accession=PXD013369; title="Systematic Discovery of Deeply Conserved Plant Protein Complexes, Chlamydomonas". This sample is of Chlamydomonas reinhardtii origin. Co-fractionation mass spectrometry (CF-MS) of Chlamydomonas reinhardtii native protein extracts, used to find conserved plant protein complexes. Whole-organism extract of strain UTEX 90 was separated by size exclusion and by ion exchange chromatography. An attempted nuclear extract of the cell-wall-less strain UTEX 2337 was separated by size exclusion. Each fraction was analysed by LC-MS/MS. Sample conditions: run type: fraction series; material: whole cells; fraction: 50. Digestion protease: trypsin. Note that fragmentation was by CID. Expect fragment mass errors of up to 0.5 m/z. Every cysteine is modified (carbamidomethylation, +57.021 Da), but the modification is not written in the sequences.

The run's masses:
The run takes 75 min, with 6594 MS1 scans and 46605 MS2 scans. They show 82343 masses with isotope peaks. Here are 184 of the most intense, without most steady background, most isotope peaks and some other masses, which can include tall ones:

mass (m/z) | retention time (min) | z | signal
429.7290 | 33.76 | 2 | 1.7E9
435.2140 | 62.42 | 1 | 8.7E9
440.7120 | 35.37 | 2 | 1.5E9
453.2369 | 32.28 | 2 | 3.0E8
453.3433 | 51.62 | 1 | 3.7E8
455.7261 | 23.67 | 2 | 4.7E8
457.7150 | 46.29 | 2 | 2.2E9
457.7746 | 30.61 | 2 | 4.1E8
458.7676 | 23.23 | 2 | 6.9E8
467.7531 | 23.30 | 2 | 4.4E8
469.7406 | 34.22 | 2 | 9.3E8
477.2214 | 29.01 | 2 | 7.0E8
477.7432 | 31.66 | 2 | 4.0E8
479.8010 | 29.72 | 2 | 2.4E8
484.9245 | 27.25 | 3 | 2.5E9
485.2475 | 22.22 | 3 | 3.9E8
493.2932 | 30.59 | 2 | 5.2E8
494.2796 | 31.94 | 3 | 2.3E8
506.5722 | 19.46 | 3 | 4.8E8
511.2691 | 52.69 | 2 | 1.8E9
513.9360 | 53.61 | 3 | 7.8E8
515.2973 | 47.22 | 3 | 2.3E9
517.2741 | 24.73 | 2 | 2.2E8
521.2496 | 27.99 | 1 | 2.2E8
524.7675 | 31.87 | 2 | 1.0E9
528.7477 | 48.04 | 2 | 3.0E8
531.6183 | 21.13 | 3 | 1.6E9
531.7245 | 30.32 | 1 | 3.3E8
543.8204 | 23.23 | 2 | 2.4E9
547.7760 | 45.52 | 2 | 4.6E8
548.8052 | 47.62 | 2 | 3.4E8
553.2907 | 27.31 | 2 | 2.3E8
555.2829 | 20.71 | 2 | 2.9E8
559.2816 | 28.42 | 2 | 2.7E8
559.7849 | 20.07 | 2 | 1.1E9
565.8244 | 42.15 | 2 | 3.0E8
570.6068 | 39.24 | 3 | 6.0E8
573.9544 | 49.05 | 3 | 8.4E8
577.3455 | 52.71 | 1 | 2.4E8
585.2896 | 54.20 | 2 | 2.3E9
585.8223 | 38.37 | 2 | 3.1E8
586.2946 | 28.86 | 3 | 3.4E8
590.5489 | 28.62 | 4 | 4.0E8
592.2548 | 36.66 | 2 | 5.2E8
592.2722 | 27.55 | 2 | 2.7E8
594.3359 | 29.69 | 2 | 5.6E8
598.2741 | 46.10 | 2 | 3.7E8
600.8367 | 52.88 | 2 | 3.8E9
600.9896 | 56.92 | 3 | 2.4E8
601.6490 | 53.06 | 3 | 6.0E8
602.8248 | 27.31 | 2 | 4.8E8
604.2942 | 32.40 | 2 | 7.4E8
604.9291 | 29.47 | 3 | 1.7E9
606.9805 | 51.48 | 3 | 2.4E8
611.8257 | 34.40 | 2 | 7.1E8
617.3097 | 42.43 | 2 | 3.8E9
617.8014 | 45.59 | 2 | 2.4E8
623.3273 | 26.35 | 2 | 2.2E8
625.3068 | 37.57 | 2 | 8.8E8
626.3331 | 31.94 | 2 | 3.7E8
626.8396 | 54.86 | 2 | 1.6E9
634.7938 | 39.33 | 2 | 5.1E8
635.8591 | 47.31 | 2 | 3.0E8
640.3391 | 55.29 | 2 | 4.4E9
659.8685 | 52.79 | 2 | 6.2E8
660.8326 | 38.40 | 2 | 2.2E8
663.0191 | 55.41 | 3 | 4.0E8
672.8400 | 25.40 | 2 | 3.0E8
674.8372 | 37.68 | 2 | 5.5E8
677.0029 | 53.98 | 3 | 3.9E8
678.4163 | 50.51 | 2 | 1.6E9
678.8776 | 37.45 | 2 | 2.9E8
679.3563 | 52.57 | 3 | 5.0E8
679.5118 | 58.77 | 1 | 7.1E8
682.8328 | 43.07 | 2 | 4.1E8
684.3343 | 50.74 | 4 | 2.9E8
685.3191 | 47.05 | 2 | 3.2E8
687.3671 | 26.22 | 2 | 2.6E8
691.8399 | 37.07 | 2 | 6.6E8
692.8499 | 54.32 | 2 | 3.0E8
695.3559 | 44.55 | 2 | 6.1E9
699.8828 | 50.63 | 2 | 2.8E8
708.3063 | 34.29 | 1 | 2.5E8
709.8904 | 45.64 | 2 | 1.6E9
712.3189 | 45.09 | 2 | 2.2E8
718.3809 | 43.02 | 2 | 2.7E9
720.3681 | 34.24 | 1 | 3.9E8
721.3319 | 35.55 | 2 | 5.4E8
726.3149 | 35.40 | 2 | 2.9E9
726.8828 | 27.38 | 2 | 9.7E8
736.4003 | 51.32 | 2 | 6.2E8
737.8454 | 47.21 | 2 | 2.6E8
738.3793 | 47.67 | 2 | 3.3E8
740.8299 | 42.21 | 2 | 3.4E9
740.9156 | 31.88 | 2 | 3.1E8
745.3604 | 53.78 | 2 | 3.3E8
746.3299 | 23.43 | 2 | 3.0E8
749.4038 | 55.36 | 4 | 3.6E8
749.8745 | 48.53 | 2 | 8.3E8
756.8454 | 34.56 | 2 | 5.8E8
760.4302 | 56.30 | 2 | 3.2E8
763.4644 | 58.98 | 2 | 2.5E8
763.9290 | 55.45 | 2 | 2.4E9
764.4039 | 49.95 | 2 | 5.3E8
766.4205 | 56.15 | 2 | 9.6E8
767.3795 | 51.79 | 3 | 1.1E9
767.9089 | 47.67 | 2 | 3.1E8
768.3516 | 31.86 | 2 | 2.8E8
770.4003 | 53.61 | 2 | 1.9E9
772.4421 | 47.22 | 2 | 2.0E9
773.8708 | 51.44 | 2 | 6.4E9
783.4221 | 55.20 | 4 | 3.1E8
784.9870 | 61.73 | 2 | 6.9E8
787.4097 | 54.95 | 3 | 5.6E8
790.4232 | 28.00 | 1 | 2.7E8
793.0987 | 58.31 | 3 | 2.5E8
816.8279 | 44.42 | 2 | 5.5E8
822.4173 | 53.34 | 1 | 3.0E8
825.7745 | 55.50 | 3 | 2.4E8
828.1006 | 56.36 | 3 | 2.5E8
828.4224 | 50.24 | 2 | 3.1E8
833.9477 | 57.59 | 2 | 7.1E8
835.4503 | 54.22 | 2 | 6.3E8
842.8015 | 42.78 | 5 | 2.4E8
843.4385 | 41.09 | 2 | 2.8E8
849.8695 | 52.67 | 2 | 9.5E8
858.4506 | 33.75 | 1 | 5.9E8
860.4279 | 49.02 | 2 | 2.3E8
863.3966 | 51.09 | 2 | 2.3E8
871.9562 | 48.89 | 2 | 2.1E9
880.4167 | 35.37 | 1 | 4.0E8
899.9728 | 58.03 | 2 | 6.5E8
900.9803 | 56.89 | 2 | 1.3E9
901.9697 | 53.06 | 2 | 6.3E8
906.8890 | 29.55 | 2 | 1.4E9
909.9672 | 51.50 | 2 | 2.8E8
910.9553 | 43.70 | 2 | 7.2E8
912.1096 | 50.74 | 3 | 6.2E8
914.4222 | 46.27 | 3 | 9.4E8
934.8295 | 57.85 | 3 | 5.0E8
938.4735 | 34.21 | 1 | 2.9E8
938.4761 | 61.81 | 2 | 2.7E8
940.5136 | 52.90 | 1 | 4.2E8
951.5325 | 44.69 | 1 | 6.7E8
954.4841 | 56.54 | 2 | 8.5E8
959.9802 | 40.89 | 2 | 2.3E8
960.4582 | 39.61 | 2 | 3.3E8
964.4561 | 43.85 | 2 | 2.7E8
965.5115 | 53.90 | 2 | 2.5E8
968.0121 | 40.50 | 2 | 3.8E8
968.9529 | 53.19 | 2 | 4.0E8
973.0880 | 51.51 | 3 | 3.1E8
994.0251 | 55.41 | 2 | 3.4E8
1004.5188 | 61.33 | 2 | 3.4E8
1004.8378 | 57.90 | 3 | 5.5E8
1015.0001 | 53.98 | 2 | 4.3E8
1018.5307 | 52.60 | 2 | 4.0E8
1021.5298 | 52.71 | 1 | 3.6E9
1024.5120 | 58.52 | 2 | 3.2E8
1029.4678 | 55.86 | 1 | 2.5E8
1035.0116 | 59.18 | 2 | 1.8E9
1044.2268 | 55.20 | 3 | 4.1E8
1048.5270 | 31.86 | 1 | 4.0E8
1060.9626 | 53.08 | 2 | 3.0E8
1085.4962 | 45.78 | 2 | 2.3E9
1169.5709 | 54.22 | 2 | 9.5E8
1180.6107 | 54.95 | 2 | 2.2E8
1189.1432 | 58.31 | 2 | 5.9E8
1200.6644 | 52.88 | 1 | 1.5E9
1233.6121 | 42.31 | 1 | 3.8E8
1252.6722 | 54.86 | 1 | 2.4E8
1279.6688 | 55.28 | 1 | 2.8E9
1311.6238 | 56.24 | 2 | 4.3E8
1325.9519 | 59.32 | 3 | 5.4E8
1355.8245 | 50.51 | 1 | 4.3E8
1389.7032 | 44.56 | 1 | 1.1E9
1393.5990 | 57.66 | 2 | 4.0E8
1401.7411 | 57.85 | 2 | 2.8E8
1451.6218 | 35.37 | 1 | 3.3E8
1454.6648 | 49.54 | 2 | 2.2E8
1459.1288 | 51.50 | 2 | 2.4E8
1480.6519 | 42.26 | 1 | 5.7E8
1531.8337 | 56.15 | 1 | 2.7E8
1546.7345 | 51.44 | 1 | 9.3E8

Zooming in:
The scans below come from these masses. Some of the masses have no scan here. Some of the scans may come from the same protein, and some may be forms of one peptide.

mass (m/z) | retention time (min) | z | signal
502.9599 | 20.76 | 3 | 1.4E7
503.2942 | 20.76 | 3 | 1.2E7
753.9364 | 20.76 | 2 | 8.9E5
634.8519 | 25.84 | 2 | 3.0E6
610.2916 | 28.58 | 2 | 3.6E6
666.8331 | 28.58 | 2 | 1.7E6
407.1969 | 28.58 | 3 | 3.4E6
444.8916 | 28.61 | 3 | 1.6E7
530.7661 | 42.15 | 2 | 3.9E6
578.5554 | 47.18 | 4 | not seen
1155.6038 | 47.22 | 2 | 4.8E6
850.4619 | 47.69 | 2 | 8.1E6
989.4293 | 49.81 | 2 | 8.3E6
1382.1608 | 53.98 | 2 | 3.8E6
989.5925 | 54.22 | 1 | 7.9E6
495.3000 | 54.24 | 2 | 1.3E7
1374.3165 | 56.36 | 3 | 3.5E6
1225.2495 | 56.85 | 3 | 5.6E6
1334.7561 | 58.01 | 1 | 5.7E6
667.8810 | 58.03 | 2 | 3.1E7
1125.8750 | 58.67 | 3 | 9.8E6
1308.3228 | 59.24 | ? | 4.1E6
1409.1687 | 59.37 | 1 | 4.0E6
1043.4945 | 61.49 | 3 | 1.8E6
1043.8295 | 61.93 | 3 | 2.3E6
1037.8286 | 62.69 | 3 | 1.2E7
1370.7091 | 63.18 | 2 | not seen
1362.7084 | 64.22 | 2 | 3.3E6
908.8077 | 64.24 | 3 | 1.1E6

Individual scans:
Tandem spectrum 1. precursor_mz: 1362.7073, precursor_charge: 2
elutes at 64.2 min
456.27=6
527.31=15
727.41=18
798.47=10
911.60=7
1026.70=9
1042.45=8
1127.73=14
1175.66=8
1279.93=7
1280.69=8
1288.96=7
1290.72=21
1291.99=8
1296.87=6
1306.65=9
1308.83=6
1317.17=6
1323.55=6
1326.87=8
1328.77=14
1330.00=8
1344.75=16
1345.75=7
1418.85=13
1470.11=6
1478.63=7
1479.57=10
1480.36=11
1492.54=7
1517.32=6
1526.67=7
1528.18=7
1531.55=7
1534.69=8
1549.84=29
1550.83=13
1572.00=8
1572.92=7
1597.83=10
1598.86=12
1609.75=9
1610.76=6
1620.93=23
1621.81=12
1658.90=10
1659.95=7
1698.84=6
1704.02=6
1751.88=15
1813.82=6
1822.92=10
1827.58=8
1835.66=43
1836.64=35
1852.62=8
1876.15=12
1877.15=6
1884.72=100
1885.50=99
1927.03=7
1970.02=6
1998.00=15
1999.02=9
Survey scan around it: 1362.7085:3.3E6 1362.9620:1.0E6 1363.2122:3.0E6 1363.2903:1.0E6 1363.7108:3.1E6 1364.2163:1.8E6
Leading candidate: VQITVDVFAMAMQYTDLASLAAIPR (0.99)
From: COP-II coat subunit (CHLRE_02g091150v5, A0A2K3E191)
Peaks accounted for: y4+ at 456.27; y5+ at 527.31; y7+ or a7+ at 727.41; y8+ at 798.47; y9+ at 911.60; y10+ at 1026.70; y11+ at 1127.73; b11+ at 1175.66; y12+ at 1290.72; b12+ at 1306.65; y13+ at 1418.85; y14+ at 1549.84; y14+ 13C at 1550.83; b14+ at 1597.83; b14+ 13C at 1598.86; y15+ at 1620.93; y15+ 13C at 1621.81; b15+ at 1698.84; y16+ at 1751.88; b16+ at 1813.82; y17+ at 1822.92; b17+ at 1927.03; b18+ at 1998.00; b18+ 13C at 1999.02

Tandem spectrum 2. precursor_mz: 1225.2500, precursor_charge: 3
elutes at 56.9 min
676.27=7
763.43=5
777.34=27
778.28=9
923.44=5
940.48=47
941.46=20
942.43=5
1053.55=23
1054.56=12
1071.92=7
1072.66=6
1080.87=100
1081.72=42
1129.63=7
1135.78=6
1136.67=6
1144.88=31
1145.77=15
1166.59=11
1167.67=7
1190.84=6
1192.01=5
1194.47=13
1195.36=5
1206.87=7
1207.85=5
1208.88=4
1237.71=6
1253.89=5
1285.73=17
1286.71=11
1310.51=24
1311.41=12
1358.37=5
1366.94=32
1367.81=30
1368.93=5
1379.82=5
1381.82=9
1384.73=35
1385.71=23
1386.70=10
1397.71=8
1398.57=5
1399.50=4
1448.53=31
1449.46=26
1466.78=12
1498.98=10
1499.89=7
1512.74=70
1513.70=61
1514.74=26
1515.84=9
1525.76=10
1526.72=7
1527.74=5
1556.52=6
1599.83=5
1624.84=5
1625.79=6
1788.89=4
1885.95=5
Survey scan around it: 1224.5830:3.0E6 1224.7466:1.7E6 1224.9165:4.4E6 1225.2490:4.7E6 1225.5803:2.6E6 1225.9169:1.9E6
Leading candidate: AFAMEIAHEEGVVQPGFAYVQCALLYTNSNGER picked at isotope +2 (0.55) or AFAMEIAHEEGVVQPGFAYVQ[Deamidated]CALLYTNSNGER picked at isotope +1 (0.20) or AFAMEIAHEEGVVQ[Deamidated]PGFAYVQCALLYTNSNGER picked at isotope +1 (0.10)
From: COP-II coat subunit (CHLRE_02g091150v5, A0A2K3E191)
Peaks accounted for, assuming the first: y6+ at 676.27; y13++ at 763.43; y7+ at 777.34; y7+ 13C at 778.28; y8-NH3+ at 923.44; y8+ at 940.48; y8+ 13C at 941.46; y9+ at 1053.55; y9+ 13C at 1054.56; y19++ at 1080.87; y20-H2O++ at 1135.78; y20++ at 1144.88; y10+ at 1166.59; y10+ 13C at 1167.67; y21++ at 1194.47; y11+ at 1237.71; b23++ at 1253.89; b12+ at 1285.73; b12+ 13C at 1286.71; b24++ at 1310.51; b25++ at 1366.94; b13+ at 1384.73; b13+ 13C at 1385.71; y12+ at 1397.71; y12+ 13C at 1398.57; b26++ at 1448.53; b27++ at 1498.98; b14+ at 1512.74; b14+ 13C at 1513.70; y13+ at 1525.76; y13+ 13C at 1526.72; y14+ at 1624.84

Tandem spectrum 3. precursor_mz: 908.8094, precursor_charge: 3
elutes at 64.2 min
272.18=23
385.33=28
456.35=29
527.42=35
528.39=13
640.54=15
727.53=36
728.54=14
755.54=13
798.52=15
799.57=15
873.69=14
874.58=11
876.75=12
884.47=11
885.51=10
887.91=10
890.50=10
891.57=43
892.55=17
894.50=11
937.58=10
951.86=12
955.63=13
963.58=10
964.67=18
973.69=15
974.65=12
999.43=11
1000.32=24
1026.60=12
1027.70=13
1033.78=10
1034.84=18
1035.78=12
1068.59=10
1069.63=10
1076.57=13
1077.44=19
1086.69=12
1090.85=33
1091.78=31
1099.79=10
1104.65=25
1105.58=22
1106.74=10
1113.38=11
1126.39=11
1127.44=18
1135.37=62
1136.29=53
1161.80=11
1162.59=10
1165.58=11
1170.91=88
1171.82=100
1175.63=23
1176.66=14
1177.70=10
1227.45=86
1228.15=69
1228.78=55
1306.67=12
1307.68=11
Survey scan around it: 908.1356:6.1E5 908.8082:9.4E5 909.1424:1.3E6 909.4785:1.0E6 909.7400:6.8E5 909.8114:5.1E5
Same neutral mass as scan 1, at another charge and at about the same time. Shared peaks include that scan's b11+, b12+, y4+, y5+, y8+ and y10+.
Leading candidate: VQITVDVFAMAMQYTDLASLAAIPR (0.99)
From: COP-II coat subunit (CHLRE_02g091150v5, A0A2K3E191)
Peaks accounted for: y2+ at 272.18; y3+ at 385.33; y4+ at 456.35; y5+ at 527.42; y5+ 13C at 528.39; y6+ at 640.54; y7+ at 727.53; y7+ 13C at 728.54; b7+ at 755.54; y8+ at 798.52; b14++ at 799.57; y16++ at 876.75; b9-H2O+ at 955.63; b9+ at 973.69; y10+ at 1026.60; b10-H2O+ at 1086.69; b20-H2O++ at 1090.85; b20++ at 1099.79; b10+ at 1104.65; b10+ 13C at 1105.58; b21++ at 1135.37; b22-H2O++ at 1161.80; b22++ at 1170.91; b11+ at 1175.63; b11+ 13C at 1176.66; b23++ at 1227.45; b12+ at 1306.67; b12+ 13C at 1307.68

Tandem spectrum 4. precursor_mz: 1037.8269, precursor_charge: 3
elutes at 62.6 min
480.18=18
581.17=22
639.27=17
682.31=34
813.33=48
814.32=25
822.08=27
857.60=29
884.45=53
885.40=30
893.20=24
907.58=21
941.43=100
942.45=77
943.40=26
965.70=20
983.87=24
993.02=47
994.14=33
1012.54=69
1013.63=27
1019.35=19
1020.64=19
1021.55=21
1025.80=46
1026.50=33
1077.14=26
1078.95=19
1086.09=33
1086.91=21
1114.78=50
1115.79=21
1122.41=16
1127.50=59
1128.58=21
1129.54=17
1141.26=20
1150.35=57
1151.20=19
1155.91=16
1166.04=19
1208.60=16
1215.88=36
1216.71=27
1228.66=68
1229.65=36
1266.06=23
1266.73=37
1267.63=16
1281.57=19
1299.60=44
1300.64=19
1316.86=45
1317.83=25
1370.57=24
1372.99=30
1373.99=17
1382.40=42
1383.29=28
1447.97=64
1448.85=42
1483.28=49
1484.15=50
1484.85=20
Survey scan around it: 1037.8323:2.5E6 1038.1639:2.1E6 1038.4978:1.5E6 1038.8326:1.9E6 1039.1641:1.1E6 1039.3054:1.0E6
Leading candidate: VHTMAVPIVSELADMFAATDAGAMTTMMAK (0.99)
From: COP-II coat subunit (CHLRE_02g091150v5, A0A2K3E191)
Peaks accounted for: y4+ at 480.18; y5+ at 581.17; b6+ or b12++ at 639.27; y6+ at 682.31; y7+ at 813.33; y7+ 13C at 814.32; y8+ at 884.45; y8+ 13C at 885.40; y9+ at 941.43; b19++ at 993.02; y10+ at 1012.54; y10+ 13C at 1013.63; b21-H2O++ at 1077.14; b21++ at 1086.09; b22++ at 1114.78; y11+ at 1127.50; y11+ 13C at 1128.58; b23-H2O++ at 1141.26; b23++ at 1150.35; b24++ at 1215.88; y12+ at 1228.66; y12+ 13C at 1229.65; b25++ at 1266.06; y13-H2O+ at 1281.57; y13+ at 1299.60; y13+ 13C at 1300.64; b26++ at 1316.86; y14+ at 1370.57; b27++ at 1382.40; b28++ at 1447.97; b29++ at 1483.28

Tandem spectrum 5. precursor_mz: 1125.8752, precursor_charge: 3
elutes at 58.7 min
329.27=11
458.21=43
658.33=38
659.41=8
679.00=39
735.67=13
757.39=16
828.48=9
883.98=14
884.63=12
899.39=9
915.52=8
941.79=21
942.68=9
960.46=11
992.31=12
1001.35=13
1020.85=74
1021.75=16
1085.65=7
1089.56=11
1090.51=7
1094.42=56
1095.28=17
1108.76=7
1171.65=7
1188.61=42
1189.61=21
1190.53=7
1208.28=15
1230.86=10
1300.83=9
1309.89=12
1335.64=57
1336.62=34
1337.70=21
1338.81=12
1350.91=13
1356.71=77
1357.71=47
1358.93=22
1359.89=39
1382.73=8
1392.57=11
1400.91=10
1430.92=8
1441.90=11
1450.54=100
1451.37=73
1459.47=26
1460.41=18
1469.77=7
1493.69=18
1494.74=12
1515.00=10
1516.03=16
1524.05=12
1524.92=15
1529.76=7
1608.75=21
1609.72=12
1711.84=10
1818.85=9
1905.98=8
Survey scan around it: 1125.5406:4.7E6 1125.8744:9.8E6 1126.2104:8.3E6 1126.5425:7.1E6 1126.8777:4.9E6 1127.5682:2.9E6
Leading candidate: AMSPQWCVEVFGTDPLSLPQDTSAVTVEPGR picked at isotope +1 (0.99)
From: COP-II coat subunit (CHLRE_02g091150v5, A0A2K3E191)
Peaks accounted for: y3+ at 329.27; y4+ at 458.21; y6+ at 658.33; y6+ 13C at 659.41; y13++ at 679.00; y14++ at 735.67; y7+ at 757.39; y8+ at 828.48; y17++ at 883.98; y9+ at 915.52; y18++ at 941.79; b8+ at 960.46; y19++ at 992.31; y20++ at 1020.85; b9+ at 1089.56; b9+ 13C at 1090.51; y21++ at 1094.42; b10+ at 1188.61; b10+ 13C at 1189.61; y23++ at 1208.28; b22++ at 1230.86; b24-H2O++ at 1300.83; b24++ at 1309.89; b11+ at 1335.64; b11+ 13C at 1336.62; y13+ at 1356.71; y13+ 13C at 1357.71; b12+ at 1392.57; b26-H2O++ at 1400.91; y26++ at 1430.92; b27-H2O++ at 1450.54; b27++ at 1459.47; y14+ at 1469.77; b13+ at 1493.69; b28-H2O++ at 1515.00; b28++ at 1524.05; b14+ at 1608.75; b14+ 13C at 1609.72; b16+ at 1818.85; b17+ at 1905.98

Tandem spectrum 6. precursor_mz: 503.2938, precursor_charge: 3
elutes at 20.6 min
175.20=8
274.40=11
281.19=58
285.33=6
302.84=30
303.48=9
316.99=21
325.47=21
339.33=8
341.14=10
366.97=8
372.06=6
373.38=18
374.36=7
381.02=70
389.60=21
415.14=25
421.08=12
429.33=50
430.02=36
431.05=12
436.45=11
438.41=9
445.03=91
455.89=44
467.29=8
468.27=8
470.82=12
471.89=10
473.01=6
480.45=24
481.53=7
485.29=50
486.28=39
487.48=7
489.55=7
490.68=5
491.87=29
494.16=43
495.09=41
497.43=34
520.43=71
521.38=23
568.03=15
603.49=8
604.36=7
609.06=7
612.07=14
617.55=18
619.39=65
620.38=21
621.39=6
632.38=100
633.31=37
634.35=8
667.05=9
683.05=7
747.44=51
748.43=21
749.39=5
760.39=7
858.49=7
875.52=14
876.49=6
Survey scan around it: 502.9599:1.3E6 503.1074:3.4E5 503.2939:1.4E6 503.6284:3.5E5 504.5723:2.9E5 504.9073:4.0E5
Leading candidate: AGRPLHQQVFVVR picked at isotope +1 (0.99)
From: COP-II coat subunit (CHLRE_02g091150v5, A0A2K3E191)
Peaks accounted for: y1+ at 175.20; b6++ at 316.99; y3+ at 373.38; b7++ at 381.02; y7++ at 438.41; b8++ or b12+++ at 445.03; a5+ at 467.29; b9-H2O++ at 485.29; b9++ at 494.16; y4+ at 520.43; y4+ 13C at 521.38; b10++ at 568.03; y10++ at 612.07; b11++ at 617.55; y5+ at 619.39; y5+ 13C at 620.38; b6+ at 632.38; b6+ 13C at 633.31; b12++ at 667.05; y6+ at 747.44; y6+ 13C at 748.43; b7+ at 760.39; y7-NH3+ at 858.49; y7+ at 875.52; y7+ 13C at 876.49

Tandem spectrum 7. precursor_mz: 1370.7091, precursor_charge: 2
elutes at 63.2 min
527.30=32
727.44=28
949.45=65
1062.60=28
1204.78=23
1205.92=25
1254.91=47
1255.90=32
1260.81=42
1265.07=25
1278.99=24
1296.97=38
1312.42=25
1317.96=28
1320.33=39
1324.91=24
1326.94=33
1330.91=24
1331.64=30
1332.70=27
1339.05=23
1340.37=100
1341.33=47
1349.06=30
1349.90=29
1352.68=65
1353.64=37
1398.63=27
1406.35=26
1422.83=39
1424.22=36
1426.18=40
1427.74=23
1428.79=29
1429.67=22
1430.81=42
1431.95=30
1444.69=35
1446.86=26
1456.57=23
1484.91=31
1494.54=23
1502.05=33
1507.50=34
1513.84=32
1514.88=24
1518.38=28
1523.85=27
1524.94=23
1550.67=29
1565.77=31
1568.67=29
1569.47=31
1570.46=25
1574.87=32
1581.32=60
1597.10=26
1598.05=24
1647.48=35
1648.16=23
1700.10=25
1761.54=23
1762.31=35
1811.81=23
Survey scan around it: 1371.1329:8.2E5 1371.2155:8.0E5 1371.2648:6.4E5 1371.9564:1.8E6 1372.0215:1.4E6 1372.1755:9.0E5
Leading candidate: VQITVDVFAMAM[Oxidation]QYTDLASLAAIPR (0.55) or DPNAPKKPLTSFMYFSNAIRESVK (0.10)
From: COP-II coat subunit (CHLRE_02g091150v5, A0A2K3E191), if the peptide is right
Peaks accounted for, assuming the first: y5+ at 527.30; y7+ at 727.44; y14+ at 1565.77; b16-H2O+ at 1811.81

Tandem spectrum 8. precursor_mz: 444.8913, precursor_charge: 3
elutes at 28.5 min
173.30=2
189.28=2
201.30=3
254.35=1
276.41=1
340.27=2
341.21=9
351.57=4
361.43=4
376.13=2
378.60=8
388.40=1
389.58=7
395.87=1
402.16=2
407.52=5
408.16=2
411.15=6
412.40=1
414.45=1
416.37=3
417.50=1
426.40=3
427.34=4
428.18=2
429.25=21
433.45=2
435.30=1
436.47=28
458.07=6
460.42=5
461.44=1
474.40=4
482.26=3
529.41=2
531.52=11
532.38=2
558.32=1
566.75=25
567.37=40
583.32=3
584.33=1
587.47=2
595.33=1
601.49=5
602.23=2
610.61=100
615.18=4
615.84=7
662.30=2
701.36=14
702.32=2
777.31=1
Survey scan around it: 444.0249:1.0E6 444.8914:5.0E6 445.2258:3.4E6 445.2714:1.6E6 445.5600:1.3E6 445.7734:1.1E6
Leading candidate: ISAFHGHFFNR (0.99)
From: COP-II coat subunit (CHLRE_02g091150v5, A0A2K3E191)
Peaks accounted for: b2+ at 201.30; y3+ at 436.47; y8++ at 531.52; y9++ at 566.75; y4+ at 583.32; y4+ 13C at 584.33; y10++ at 610.61

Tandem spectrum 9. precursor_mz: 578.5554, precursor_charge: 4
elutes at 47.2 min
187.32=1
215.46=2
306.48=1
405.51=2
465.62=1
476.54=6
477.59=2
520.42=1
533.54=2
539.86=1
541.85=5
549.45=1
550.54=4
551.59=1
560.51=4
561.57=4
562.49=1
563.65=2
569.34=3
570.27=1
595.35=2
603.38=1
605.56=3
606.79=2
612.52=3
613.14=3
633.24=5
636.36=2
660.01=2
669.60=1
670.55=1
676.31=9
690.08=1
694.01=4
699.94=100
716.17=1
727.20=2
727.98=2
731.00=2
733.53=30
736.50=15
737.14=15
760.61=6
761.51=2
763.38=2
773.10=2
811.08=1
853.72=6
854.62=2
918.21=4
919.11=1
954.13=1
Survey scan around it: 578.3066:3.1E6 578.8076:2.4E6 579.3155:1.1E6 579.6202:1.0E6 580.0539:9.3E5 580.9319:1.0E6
Leading candidate: LTAEITHNLTRPTAWEAVMR picked at isotope +1 (0.95)
From: COP-II coat subunit (CHLRE_02g091150v5, A0A2K3E191)
Peaks accounted for: b2+ at 215.46; y3+ at 405.51; y4+ at 476.54; y4+ 13C at 477.59; y15+++ at 595.35; y5+ at 605.56; y19+++ at 733.53; b14++ at 760.61; y13++ at 773.10; b15++ at 853.72; b16++ at 918.21

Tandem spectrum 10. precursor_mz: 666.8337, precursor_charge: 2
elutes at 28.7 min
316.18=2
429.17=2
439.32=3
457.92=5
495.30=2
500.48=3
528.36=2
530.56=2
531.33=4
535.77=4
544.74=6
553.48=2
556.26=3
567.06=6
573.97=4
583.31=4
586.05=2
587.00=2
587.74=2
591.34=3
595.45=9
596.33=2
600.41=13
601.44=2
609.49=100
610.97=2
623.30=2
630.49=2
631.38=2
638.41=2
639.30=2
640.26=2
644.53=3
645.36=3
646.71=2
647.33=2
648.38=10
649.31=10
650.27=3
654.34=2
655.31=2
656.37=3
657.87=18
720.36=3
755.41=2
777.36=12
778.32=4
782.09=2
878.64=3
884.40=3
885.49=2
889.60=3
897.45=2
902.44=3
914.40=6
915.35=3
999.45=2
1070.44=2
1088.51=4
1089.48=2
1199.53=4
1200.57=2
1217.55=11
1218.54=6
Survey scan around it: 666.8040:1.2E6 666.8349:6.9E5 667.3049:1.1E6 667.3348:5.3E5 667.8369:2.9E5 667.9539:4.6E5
Leading candidate: ISAFHGHFFNR (0.99)
From: COP-II coat subunit (CHLRE_02g091150v5, A0A2K3E191)
Peaks accounted for: y8++ at 531.33; b5+ at 556.26; y4+ at 583.31; parent-H2O++ at 657.87; y5+ at 720.36; y6+ at 777.36; y6+ 13C at 778.32; y7+ at 914.40; y7+ 13C at 915.35

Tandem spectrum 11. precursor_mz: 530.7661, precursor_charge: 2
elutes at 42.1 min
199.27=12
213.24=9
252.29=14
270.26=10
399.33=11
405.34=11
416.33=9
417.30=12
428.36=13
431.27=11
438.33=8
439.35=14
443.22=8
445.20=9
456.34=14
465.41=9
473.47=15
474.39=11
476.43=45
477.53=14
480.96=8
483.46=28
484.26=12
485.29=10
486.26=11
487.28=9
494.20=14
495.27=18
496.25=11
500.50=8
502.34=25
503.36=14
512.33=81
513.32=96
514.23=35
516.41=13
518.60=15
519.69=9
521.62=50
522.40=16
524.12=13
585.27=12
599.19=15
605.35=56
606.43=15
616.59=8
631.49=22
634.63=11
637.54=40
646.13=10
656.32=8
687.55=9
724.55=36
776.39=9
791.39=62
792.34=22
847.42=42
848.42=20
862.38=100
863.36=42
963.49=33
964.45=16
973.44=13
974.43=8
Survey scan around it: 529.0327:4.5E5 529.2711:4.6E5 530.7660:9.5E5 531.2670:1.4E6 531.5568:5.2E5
Leading candidate: PTAWEAVMR (0.99)
From: COP-II coat subunit (CHLRE_02g091150v5, A0A2K3E191)
Peaks accounted for: b3+ at 270.26; y3+ at 405.34; b4+ at 456.34; y4+ at 476.43; y4+ 13C at 477.53; parent-H2O++ at 521.62; b5+ at 585.27; y5+ at 605.35; y5+ 13C at 606.43; b6+ at 656.32; y6+ at 791.39; y6+ 13C at 792.34; y7+ at 862.38; y7+ 13C at 863.36; y8+ at 963.49; y8+ 13C at 964.45

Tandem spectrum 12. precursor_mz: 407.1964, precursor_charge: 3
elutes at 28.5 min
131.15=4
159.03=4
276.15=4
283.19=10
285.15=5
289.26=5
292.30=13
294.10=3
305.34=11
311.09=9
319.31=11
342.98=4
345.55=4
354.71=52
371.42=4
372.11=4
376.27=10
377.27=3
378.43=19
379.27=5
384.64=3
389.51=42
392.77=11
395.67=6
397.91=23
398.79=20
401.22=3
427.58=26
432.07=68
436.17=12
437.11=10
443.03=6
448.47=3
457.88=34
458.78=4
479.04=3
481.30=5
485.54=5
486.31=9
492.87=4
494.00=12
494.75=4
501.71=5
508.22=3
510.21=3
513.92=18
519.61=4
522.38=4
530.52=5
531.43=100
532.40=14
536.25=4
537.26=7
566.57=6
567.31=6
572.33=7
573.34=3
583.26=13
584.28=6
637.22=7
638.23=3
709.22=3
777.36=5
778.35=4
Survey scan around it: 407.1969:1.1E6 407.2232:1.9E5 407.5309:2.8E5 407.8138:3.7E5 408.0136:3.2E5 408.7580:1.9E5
Relative to scan 8, this peptide measures about 113.08 Da lighter. The two peak together, so the shorter may have broken off the longer in the ion source. The peaks in common include that scan's y3+, y4+ and y8++.
Leading candidate: SAFHGHFFNR (0.99)
From: COP-II coat subunit (CHLRE_02g091150v5, A0A2K3E191)
Peaks accounted for: b2+ at 159.03; y2+ at 289.26; y4++ at 292.30; b6++ at 319.31; y8+++ at 354.71; y9+++ at 378.43; y6++ at 389.51; b7++ at 392.77; y3+ at 436.17; b4+ at 443.03; y7++ at 457.88; y8++ at 531.43; y4+ at 583.26; y4+ 13C at 584.28; b6+ at 637.22; b6+ 13C at 638.23; y6+ at 777.36

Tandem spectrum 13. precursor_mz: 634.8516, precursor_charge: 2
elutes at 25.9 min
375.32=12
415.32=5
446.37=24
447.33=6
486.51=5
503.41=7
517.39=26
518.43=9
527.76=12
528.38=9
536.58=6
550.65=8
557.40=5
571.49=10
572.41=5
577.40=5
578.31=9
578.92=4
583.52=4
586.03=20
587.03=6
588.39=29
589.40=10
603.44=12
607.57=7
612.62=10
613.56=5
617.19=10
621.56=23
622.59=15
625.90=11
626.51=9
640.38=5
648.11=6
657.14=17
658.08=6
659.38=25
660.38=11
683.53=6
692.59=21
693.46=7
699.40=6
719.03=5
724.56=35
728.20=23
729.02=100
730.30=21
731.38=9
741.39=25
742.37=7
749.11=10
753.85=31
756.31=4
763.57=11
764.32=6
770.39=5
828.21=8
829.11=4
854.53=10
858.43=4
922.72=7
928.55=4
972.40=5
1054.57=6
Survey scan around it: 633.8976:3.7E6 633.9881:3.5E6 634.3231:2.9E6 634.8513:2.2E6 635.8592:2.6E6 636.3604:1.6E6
Leading candidate: LTAEITHNLTR (0.99)
From: COP-II coat subunit (CHLRE_02g091150v5, A0A2K3E191)
Peaks accounted for: b4+ at 415.32; y4+ at 503.41; y9++ at 527.76; b5+ at 528.38; y10++ at 578.31; parent-H2O++ at 625.90; y5+ at 640.38; y6+ at 741.39; y6+ 13C at 742.37; y7+ at 854.53; y9+ at 1054.57

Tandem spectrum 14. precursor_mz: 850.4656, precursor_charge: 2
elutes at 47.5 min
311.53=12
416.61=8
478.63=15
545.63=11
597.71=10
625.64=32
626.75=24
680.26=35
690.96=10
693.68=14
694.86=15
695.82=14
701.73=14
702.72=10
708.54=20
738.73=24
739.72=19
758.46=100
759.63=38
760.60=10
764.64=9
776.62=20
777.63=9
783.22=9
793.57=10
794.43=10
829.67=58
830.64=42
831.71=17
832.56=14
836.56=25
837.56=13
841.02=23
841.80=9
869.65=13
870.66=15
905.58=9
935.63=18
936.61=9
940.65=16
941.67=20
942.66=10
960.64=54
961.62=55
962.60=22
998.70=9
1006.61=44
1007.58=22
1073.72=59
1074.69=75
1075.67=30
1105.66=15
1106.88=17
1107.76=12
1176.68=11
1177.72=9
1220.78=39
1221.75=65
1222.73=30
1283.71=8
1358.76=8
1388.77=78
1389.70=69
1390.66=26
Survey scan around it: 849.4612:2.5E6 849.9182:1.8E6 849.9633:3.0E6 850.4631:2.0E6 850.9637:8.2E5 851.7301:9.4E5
Leading candidate: IAVGHFLMAGGVEAVAR picked at isotope +2 (0.99)
From: COP-II coat subunit (CHLRE_02g091150v5, A0A2K3E191)
Peaks accounted for: y4+ at 416.61; b5+ at 478.63; y5+ at 545.63; b6+ at 625.64; y7+ at 701.73; b7+ at 738.73; y8+ at 758.46; y8+ 13C at 759.63; y9+ at 829.67; b8+ at 869.65; b9+ at 940.65; y10+ at 960.64; y11+ at 1073.72; y12+ at 1220.78

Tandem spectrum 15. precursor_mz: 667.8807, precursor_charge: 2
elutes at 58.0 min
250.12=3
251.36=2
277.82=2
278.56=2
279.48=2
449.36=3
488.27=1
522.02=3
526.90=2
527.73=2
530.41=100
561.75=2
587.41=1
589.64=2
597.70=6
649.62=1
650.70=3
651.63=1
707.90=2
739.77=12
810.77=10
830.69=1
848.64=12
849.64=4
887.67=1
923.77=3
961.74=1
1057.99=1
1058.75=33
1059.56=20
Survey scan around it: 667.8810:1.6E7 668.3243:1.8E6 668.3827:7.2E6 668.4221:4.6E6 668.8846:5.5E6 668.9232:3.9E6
Leading candidate: YLPIWTLGLMK (0.99)
From: COP-II coat subunit (CHLRE_02g091150v5, A0A2K3E191)
Peaks accounted for: y7+ at 848.64; y7+ 13C at 849.64; b7+ at 887.67; y9+ at 1058.75; y9+ 13C at 1059.56

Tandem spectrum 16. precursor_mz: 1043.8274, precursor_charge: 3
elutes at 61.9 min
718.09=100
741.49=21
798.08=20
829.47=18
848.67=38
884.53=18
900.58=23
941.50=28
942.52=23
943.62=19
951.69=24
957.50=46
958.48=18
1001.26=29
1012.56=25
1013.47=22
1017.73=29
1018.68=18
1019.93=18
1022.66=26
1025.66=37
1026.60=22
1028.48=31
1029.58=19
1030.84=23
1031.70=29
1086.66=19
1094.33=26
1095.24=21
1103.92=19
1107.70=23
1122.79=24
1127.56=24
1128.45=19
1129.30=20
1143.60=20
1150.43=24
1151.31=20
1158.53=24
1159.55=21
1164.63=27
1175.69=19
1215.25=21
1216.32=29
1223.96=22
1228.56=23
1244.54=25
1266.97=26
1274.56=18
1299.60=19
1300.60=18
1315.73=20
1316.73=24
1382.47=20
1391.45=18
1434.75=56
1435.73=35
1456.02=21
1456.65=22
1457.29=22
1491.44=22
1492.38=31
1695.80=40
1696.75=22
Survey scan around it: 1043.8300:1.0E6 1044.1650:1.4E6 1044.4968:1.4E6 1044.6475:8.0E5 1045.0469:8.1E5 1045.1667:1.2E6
Leading candidate: VHTMAVPIVSELADMFAATDAGAMTTMM[Oxidation]AK picked at isotope +2 (0.35) or VHTMAVPIVSELADMFAATDAGAMTTM[Oxidation]MAK picked at isotope +2 (0.30) or VHTMAVPIVSELADMFAATDAGAM[Oxidation]TTMMAK picked at isotope +2 (0.20)
From: COP-II coat subunit (CHLRE_02g091150v5, A0A2K3E191)
Peaks accounted for, assuming the first: b15++ at 798.08; y7+ at 829.47; y8+ at 900.58; y9+ at 957.50; y9+ 13C at 958.48; y10+ at 1028.48; y10+ 13C at 1029.58; y11+ at 1143.60; b23++ at 1150.43; b11+ at 1164.63; y12+ at 1244.54; y13+ at 1315.73; b26++ at 1316.73; b27++ at 1382.47; b28++ at 1456.02; b29++ at 1491.44

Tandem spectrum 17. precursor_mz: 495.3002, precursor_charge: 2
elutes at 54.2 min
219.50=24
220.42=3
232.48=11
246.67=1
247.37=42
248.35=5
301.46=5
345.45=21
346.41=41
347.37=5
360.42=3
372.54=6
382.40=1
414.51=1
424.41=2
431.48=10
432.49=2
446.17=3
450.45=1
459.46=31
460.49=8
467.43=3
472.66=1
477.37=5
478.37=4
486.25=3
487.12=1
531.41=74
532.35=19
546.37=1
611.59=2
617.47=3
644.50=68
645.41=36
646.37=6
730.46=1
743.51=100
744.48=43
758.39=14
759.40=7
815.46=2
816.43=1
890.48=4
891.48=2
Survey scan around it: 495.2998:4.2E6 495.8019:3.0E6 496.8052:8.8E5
Leading candidate: VFVLWLGR (0.99)
From: COP-II coat subunit (CHLRE_02g091150v5, A0A2K3E191)
Peaks accounted for: a2+ at 219.50; y2+ at 232.48; b2+ at 247.37; y3+ at 345.45; b3+ at 346.41; y6++ at 372.54; a4+ at 431.48; y7++ at 446.17; b4+ at 459.46; b4+ 13C at 460.49; y4+ at 531.41; y4+ 13C at 532.35; a5+ at 617.47; y5+ at 644.50; y6+ at 743.51; y6+ 13C at 744.48; b6+ at 758.39; b6+ 13C at 759.40; b7+ at 815.46; b7+ 13C at 816.43; y7+ at 890.48; y7+ 13C at 891.48

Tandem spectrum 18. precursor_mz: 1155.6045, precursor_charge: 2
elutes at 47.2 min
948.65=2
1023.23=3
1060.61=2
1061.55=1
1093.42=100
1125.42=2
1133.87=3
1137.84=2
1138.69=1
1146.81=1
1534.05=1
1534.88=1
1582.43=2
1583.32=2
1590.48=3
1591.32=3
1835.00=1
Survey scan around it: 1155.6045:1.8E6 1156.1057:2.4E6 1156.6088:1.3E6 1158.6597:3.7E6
Leading candidate: LTAEITHNLTRPTAWEAVMR (0.60)
From: COP-II coat subunit (CHLRE_02g091150v5, A0A2K3E191), if the peptide is right
Peaks accounted for: y9+ at 1060.61; y9+ 13C at 1061.55; b16+ at 1835.00

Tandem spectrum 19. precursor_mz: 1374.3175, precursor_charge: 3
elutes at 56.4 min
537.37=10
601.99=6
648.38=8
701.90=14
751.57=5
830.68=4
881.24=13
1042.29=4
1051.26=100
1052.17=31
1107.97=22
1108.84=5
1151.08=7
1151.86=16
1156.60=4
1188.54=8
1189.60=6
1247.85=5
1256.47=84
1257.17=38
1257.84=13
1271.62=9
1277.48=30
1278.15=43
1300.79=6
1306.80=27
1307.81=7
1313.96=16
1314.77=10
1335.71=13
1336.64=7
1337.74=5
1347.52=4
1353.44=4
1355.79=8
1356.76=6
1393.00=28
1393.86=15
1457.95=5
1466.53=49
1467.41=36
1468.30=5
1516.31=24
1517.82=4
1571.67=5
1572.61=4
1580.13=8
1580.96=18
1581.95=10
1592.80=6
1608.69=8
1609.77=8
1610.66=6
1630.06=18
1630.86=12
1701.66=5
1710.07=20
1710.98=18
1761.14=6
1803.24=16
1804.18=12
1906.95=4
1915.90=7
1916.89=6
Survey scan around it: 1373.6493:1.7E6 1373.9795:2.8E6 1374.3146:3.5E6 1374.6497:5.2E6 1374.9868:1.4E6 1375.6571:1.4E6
Leading candidate: AMSPQWCVEVFGTDPLSLPQ[Deamidated]DTSAVTVEPGRDTPMSGR picked at isotope +1 (0.75) or AMSPQWCVEVFGTDPLSLPQDTSAVTVEPGRDTPMSGR picked at isotope +2 (0.15)
From: COP-II coat subunit (CHLRE_02g091150v5, A0A2K3E191)
Peaks accounted for, assuming the first: y10++ at 537.37; y11++ at 601.99; y6+ at 648.38; y13++ at 701.90; y14++ at 751.57; y16++ at 830.68; y17++ at 881.24; y20++ at 1051.26; y21++ at 1107.97; y22++ at 1151.86; b10+ at 1188.54; b10+ 13C at 1189.60; y24-H2O++ at 1247.85; y24++ at 1256.47; y36+++ at 1306.80; y25++ at 1313.96; b11+ at 1335.71; b11+ 13C at 1336.64; y26-H2O++ at 1355.79; y27++ at 1393.00; y28++ at 1466.53; y29++ at 1516.31; y30++ at 1580.96; b14+ at 1608.69; b14+ 13C at 1609.77; y31++ at 1630.06; y32++ at 1710.07; y33++ at 1803.24; y35-H2O++ at 1906.95; y35++ at 1915.90

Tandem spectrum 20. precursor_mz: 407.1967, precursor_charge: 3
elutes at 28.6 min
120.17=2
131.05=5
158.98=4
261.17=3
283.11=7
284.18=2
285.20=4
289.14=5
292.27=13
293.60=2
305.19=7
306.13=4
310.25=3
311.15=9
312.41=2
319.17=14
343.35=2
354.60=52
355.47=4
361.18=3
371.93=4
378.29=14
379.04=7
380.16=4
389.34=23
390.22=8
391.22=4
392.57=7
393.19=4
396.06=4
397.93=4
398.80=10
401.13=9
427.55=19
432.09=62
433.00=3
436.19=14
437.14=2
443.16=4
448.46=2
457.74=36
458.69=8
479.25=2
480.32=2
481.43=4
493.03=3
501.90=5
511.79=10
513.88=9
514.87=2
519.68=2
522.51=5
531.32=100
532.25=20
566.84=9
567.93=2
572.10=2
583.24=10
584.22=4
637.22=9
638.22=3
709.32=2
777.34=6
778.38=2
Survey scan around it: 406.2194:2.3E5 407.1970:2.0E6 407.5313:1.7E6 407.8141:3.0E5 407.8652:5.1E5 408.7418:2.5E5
Same precursor as scan 12 and at about the same time. Shared peaks include that scan's y4+, y4++, y6+, y6++, y7++, y8++, y8+++ and y9+++.
Leading candidate: SAFHGHFFNR (0.99)
From: COP-II coat subunit (CHLRE_02g091150v5, A0A2K3E191)
Peaks accounted for: immonium F at 120.17; a2+ at 131.05; b2+ at 158.98; y2+ at 289.14; y4++ at 292.27; b6++ at 319.17; y8+++ at 354.60; y9+++ at 378.29; y6++ at 389.34; parent-H2O+++ at 401.13; y3+ at 436.19; y3+ 13C at 437.14; b4+ at 443.16; y7++ at 457.74; y8++ at 531.32; y9++ at 566.84; y4+ at 583.24; y4+ 13C at 584.22; b6+ at 637.22; b6+ 13C at 638.22; y6+ at 777.34; y6+ 13C at 778.38

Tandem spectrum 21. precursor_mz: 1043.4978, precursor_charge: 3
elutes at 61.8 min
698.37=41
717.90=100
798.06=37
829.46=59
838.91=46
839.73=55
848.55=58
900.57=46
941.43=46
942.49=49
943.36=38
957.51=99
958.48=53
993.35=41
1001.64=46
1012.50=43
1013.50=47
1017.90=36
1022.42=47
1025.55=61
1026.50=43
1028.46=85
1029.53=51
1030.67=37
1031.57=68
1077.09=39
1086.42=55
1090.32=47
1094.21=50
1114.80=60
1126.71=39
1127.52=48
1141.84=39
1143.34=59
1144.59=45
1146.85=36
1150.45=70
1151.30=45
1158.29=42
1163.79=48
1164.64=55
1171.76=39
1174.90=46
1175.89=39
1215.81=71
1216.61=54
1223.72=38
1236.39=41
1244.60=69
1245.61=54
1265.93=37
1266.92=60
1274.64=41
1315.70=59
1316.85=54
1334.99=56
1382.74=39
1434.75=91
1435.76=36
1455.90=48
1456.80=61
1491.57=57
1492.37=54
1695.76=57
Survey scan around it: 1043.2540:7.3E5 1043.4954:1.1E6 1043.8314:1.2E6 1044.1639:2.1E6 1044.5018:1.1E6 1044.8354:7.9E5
Leading candidate: VHTMAVPIVSELADMFAATDAGAMTTMM[Oxidation]AK picked at isotope +1 (0.45) or VHTMAVPIVSELADMFAATDAGAMTTM[Oxidation]MAK picked at isotope +1 (0.45) or VHTMAVPIVSELADMFAATDAGAM[Oxidation]TTMMAK picked at isotope +1 (0.10)
From: COP-II coat subunit (CHLRE_02g091150v5, A0A2K3E191)
Peaks accounted for, assuming the first: y6+ at 698.37; b15++ at 798.06; y7+ at 829.46; y8+ at 900.57; b18++ at 942.49; y9+ at 957.51; y9+ 13C at 958.48; b19++ at 993.35; y10+ at 1028.46; y10+ 13C at 1029.53; b21++ at 1086.42; b22++ at 1114.80; b23++ at 1150.45; b11+ at 1164.64; b24++ at 1215.81; y12+ at 1244.60; y12+ 13C at 1245.61; y13+ at 1315.70; b28++ at 1455.90; b29++ at 1491.57

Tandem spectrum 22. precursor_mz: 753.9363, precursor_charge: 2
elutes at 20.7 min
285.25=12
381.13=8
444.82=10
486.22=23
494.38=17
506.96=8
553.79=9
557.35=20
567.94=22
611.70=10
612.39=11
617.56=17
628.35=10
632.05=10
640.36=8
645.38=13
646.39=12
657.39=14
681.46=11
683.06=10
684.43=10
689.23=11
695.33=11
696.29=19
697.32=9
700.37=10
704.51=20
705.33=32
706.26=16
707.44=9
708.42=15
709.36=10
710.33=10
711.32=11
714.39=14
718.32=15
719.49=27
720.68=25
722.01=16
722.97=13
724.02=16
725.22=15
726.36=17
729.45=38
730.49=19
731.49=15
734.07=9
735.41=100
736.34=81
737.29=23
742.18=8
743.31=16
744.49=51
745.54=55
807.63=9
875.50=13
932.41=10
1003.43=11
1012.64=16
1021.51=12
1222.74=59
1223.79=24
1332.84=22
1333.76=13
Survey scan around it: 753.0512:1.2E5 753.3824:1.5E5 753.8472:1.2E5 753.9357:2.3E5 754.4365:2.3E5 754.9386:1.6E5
Leading candidate: AGRPLHQQVFVVR (0.99)
From: COP-II coat subunit (CHLRE_02g091150v5, A0A2K3E191)
Peaks accounted for: b3+ at 285.25; y8++ at 506.96; b7-NH3+ at 743.31; parent-H2O++ at 744.49; y7+ at 875.50; y8+ at 1012.64; y10+ at 1222.74; y10+ 13C at 1223.79; b12+ at 1332.84; b12+ 13C at 1333.76

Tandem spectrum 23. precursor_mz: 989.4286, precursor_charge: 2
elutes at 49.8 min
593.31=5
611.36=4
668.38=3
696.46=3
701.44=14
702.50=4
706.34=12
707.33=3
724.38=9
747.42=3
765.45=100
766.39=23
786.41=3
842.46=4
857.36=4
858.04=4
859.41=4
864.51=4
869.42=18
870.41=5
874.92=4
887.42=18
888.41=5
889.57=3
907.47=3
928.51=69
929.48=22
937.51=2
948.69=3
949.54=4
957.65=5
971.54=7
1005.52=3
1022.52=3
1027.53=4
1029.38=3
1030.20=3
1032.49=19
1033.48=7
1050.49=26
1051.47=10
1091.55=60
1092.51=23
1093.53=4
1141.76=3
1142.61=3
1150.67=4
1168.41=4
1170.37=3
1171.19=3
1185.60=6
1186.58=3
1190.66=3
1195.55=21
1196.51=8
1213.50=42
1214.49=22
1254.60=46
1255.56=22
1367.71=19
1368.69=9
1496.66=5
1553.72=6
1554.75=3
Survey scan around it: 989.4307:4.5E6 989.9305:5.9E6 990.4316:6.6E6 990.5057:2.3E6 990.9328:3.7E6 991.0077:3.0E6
Leading candidate: YTCGELYYYPGFM[Oxidation]AAR (0.99)
From: COP-II coat subunit (CHLRE_02g091150v5, A0A2K3E191)
Peaks accounted for: y6+ at 668.38; b6-H2O+ at 706.34; b6+ at 724.38; y7-H2O+ at 747.42; y7+ at 765.45; y7+ 13C at 766.39; a7+ at 859.41; b7-H2O+ at 869.42; b7+ at 887.42; b7+ 13C at 888.41; y8+ at 928.51; y8+ 13C at 929.48; a8+ at 1022.52; b8-H2O+ at 1032.49; b8-H2O+ 13C at 1033.48; b8+ at 1050.49; b8+ 13C at 1051.47; y9+ at 1091.55; y9+ 13C at 1092.51; b9-H2O+ at 1195.55; b9-H2O+ 13C at 1196.51; b9+ at 1213.50; b9+ 13C at 1214.49; y10+ at 1254.60; y10+ 13C at 1255.56; y11+ at 1367.71; y11+ 13C at 1368.69; y13+ at 1553.72; y13+ 13C at 1554.75

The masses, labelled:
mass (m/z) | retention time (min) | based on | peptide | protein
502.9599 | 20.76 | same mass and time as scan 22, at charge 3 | AGRPLHQQVFVVR | COP-II coat subunit (A0A2K3E191)
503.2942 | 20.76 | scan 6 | AGRPLHQQVFVVR picked at isotope +1 | COP-II coat subunit (A0A2K3E191)
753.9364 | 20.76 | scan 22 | AGRPLHQQVFVVR | COP-II coat subunit (A0A2K3E191)
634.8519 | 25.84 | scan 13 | LTAEITHNLTR | COP-II coat subunit (A0A2K3E191)
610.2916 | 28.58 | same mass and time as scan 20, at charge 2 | SAFHGHFFNR | COP-II coat subunit (A0A2K3E191)
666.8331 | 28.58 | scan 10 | ISAFHGHFFNR | COP-II coat subunit (A0A2K3E191)
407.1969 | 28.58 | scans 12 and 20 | SAFHGHFFNR | COP-II coat subunit (A0A2K3E191)
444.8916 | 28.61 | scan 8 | ISAFHGHFFNR | COP-II coat subunit (A0A2K3E191)
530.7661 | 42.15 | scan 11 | PTAWEAVMR | COP-II coat subunit (A0A2K3E191)
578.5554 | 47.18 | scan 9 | LTAEITHNLTRPTAWEAVMR picked at isotope +1 | COP-II coat subunit (A0A2K3E191)
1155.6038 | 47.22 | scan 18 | LTAEITHNLTRPTAWEAVMR (uncertain) | COP-II coat subunit (A0A2K3E191), if the peptide is right
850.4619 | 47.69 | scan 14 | IAVGHFLMAGGVEAVAR picked at isotope +2 | COP-II coat subunit (A0A2K3E191)
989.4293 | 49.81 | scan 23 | YTCGELYYYPGFM[Oxidation]AAR | COP-II coat subunit (A0A2K3E191)
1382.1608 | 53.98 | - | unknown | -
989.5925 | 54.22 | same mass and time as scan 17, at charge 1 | VFVLWLGR | COP-II coat subunit (A0A2K3E191)
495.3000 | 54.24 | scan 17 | VFVLWLGR | COP-II coat subunit (A0A2K3E191)
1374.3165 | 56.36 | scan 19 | AMSPQWCVEVFGTDPLSLPQ[Deamidated]DTSAVTVEPGRDTPMSGR picked at isotope +1 (uncertain) | COP-II coat subunit (A0A2K3E191)
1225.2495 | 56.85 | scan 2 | AFAMEIAHEEGVVQPGFAYVQCALLYTNSNGER picked at isotope +2 (uncertain) | COP-II coat subunit (A0A2K3E191)
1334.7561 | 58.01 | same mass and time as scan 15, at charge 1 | YLPIWTLGLMK | COP-II coat subunit (A0A2K3E191)
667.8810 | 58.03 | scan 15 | YLPIWTLGLMK | COP-II coat subunit (A0A2K3E191)
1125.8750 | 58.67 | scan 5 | AMSPQWCVEVFGTDPLSLPQDTSAVTVEPGR picked at isotope +1 | COP-II coat subunit (A0A2K3E191)
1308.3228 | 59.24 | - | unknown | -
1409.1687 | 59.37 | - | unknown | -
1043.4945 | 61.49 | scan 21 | VHTMAVPIVSELADMFAATDAGAMTTMM[Oxidation]AK picked at isotope +1 (site uncertain) | COP-II coat subunit (A0A2K3E191)
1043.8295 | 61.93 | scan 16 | VHTMAVPIVSELADMFAATDAGAMTTMM[Oxidation]AK picked at isotope +2 (site uncertain) | COP-II coat subunit (A0A2K3E191)
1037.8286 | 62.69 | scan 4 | VHTMAVPIVSELADMFAATDAGAMTTMMAK | COP-II coat subunit (A0A2K3E191)
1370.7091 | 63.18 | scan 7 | VQITVDVFAMAM[Oxidation]QYTDLASLAAIPR (uncertain) | COP-II coat subunit (A0A2K3E191), if the peptide is right
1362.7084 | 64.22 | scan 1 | VQITVDVFAMAMQYTDLASLAAIPR | COP-II coat subunit (A0A2K3E191)
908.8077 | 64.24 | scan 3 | VQITVDVFAMAMQYTDLASLAAIPR | COP-II coat subunit (A0A2K3E191)

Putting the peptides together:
- Scans 1, 2, 3, 4, 5, 6, 8, 9, 10, 11, 12, 13, 14, 15, 16, 17, 19, 20, 21, 22 and 23: 15 peptides of COP-II coat subunit (CHLRE_02g091150v5, A0A2K3E191). These scans cover residues 630-670, 675-694, 703-713, 728-760, 764-793, 845-855, 872-888, 939-984 and 994-1006 of its 1044 residues. Scans 7 and 18 may belong here too.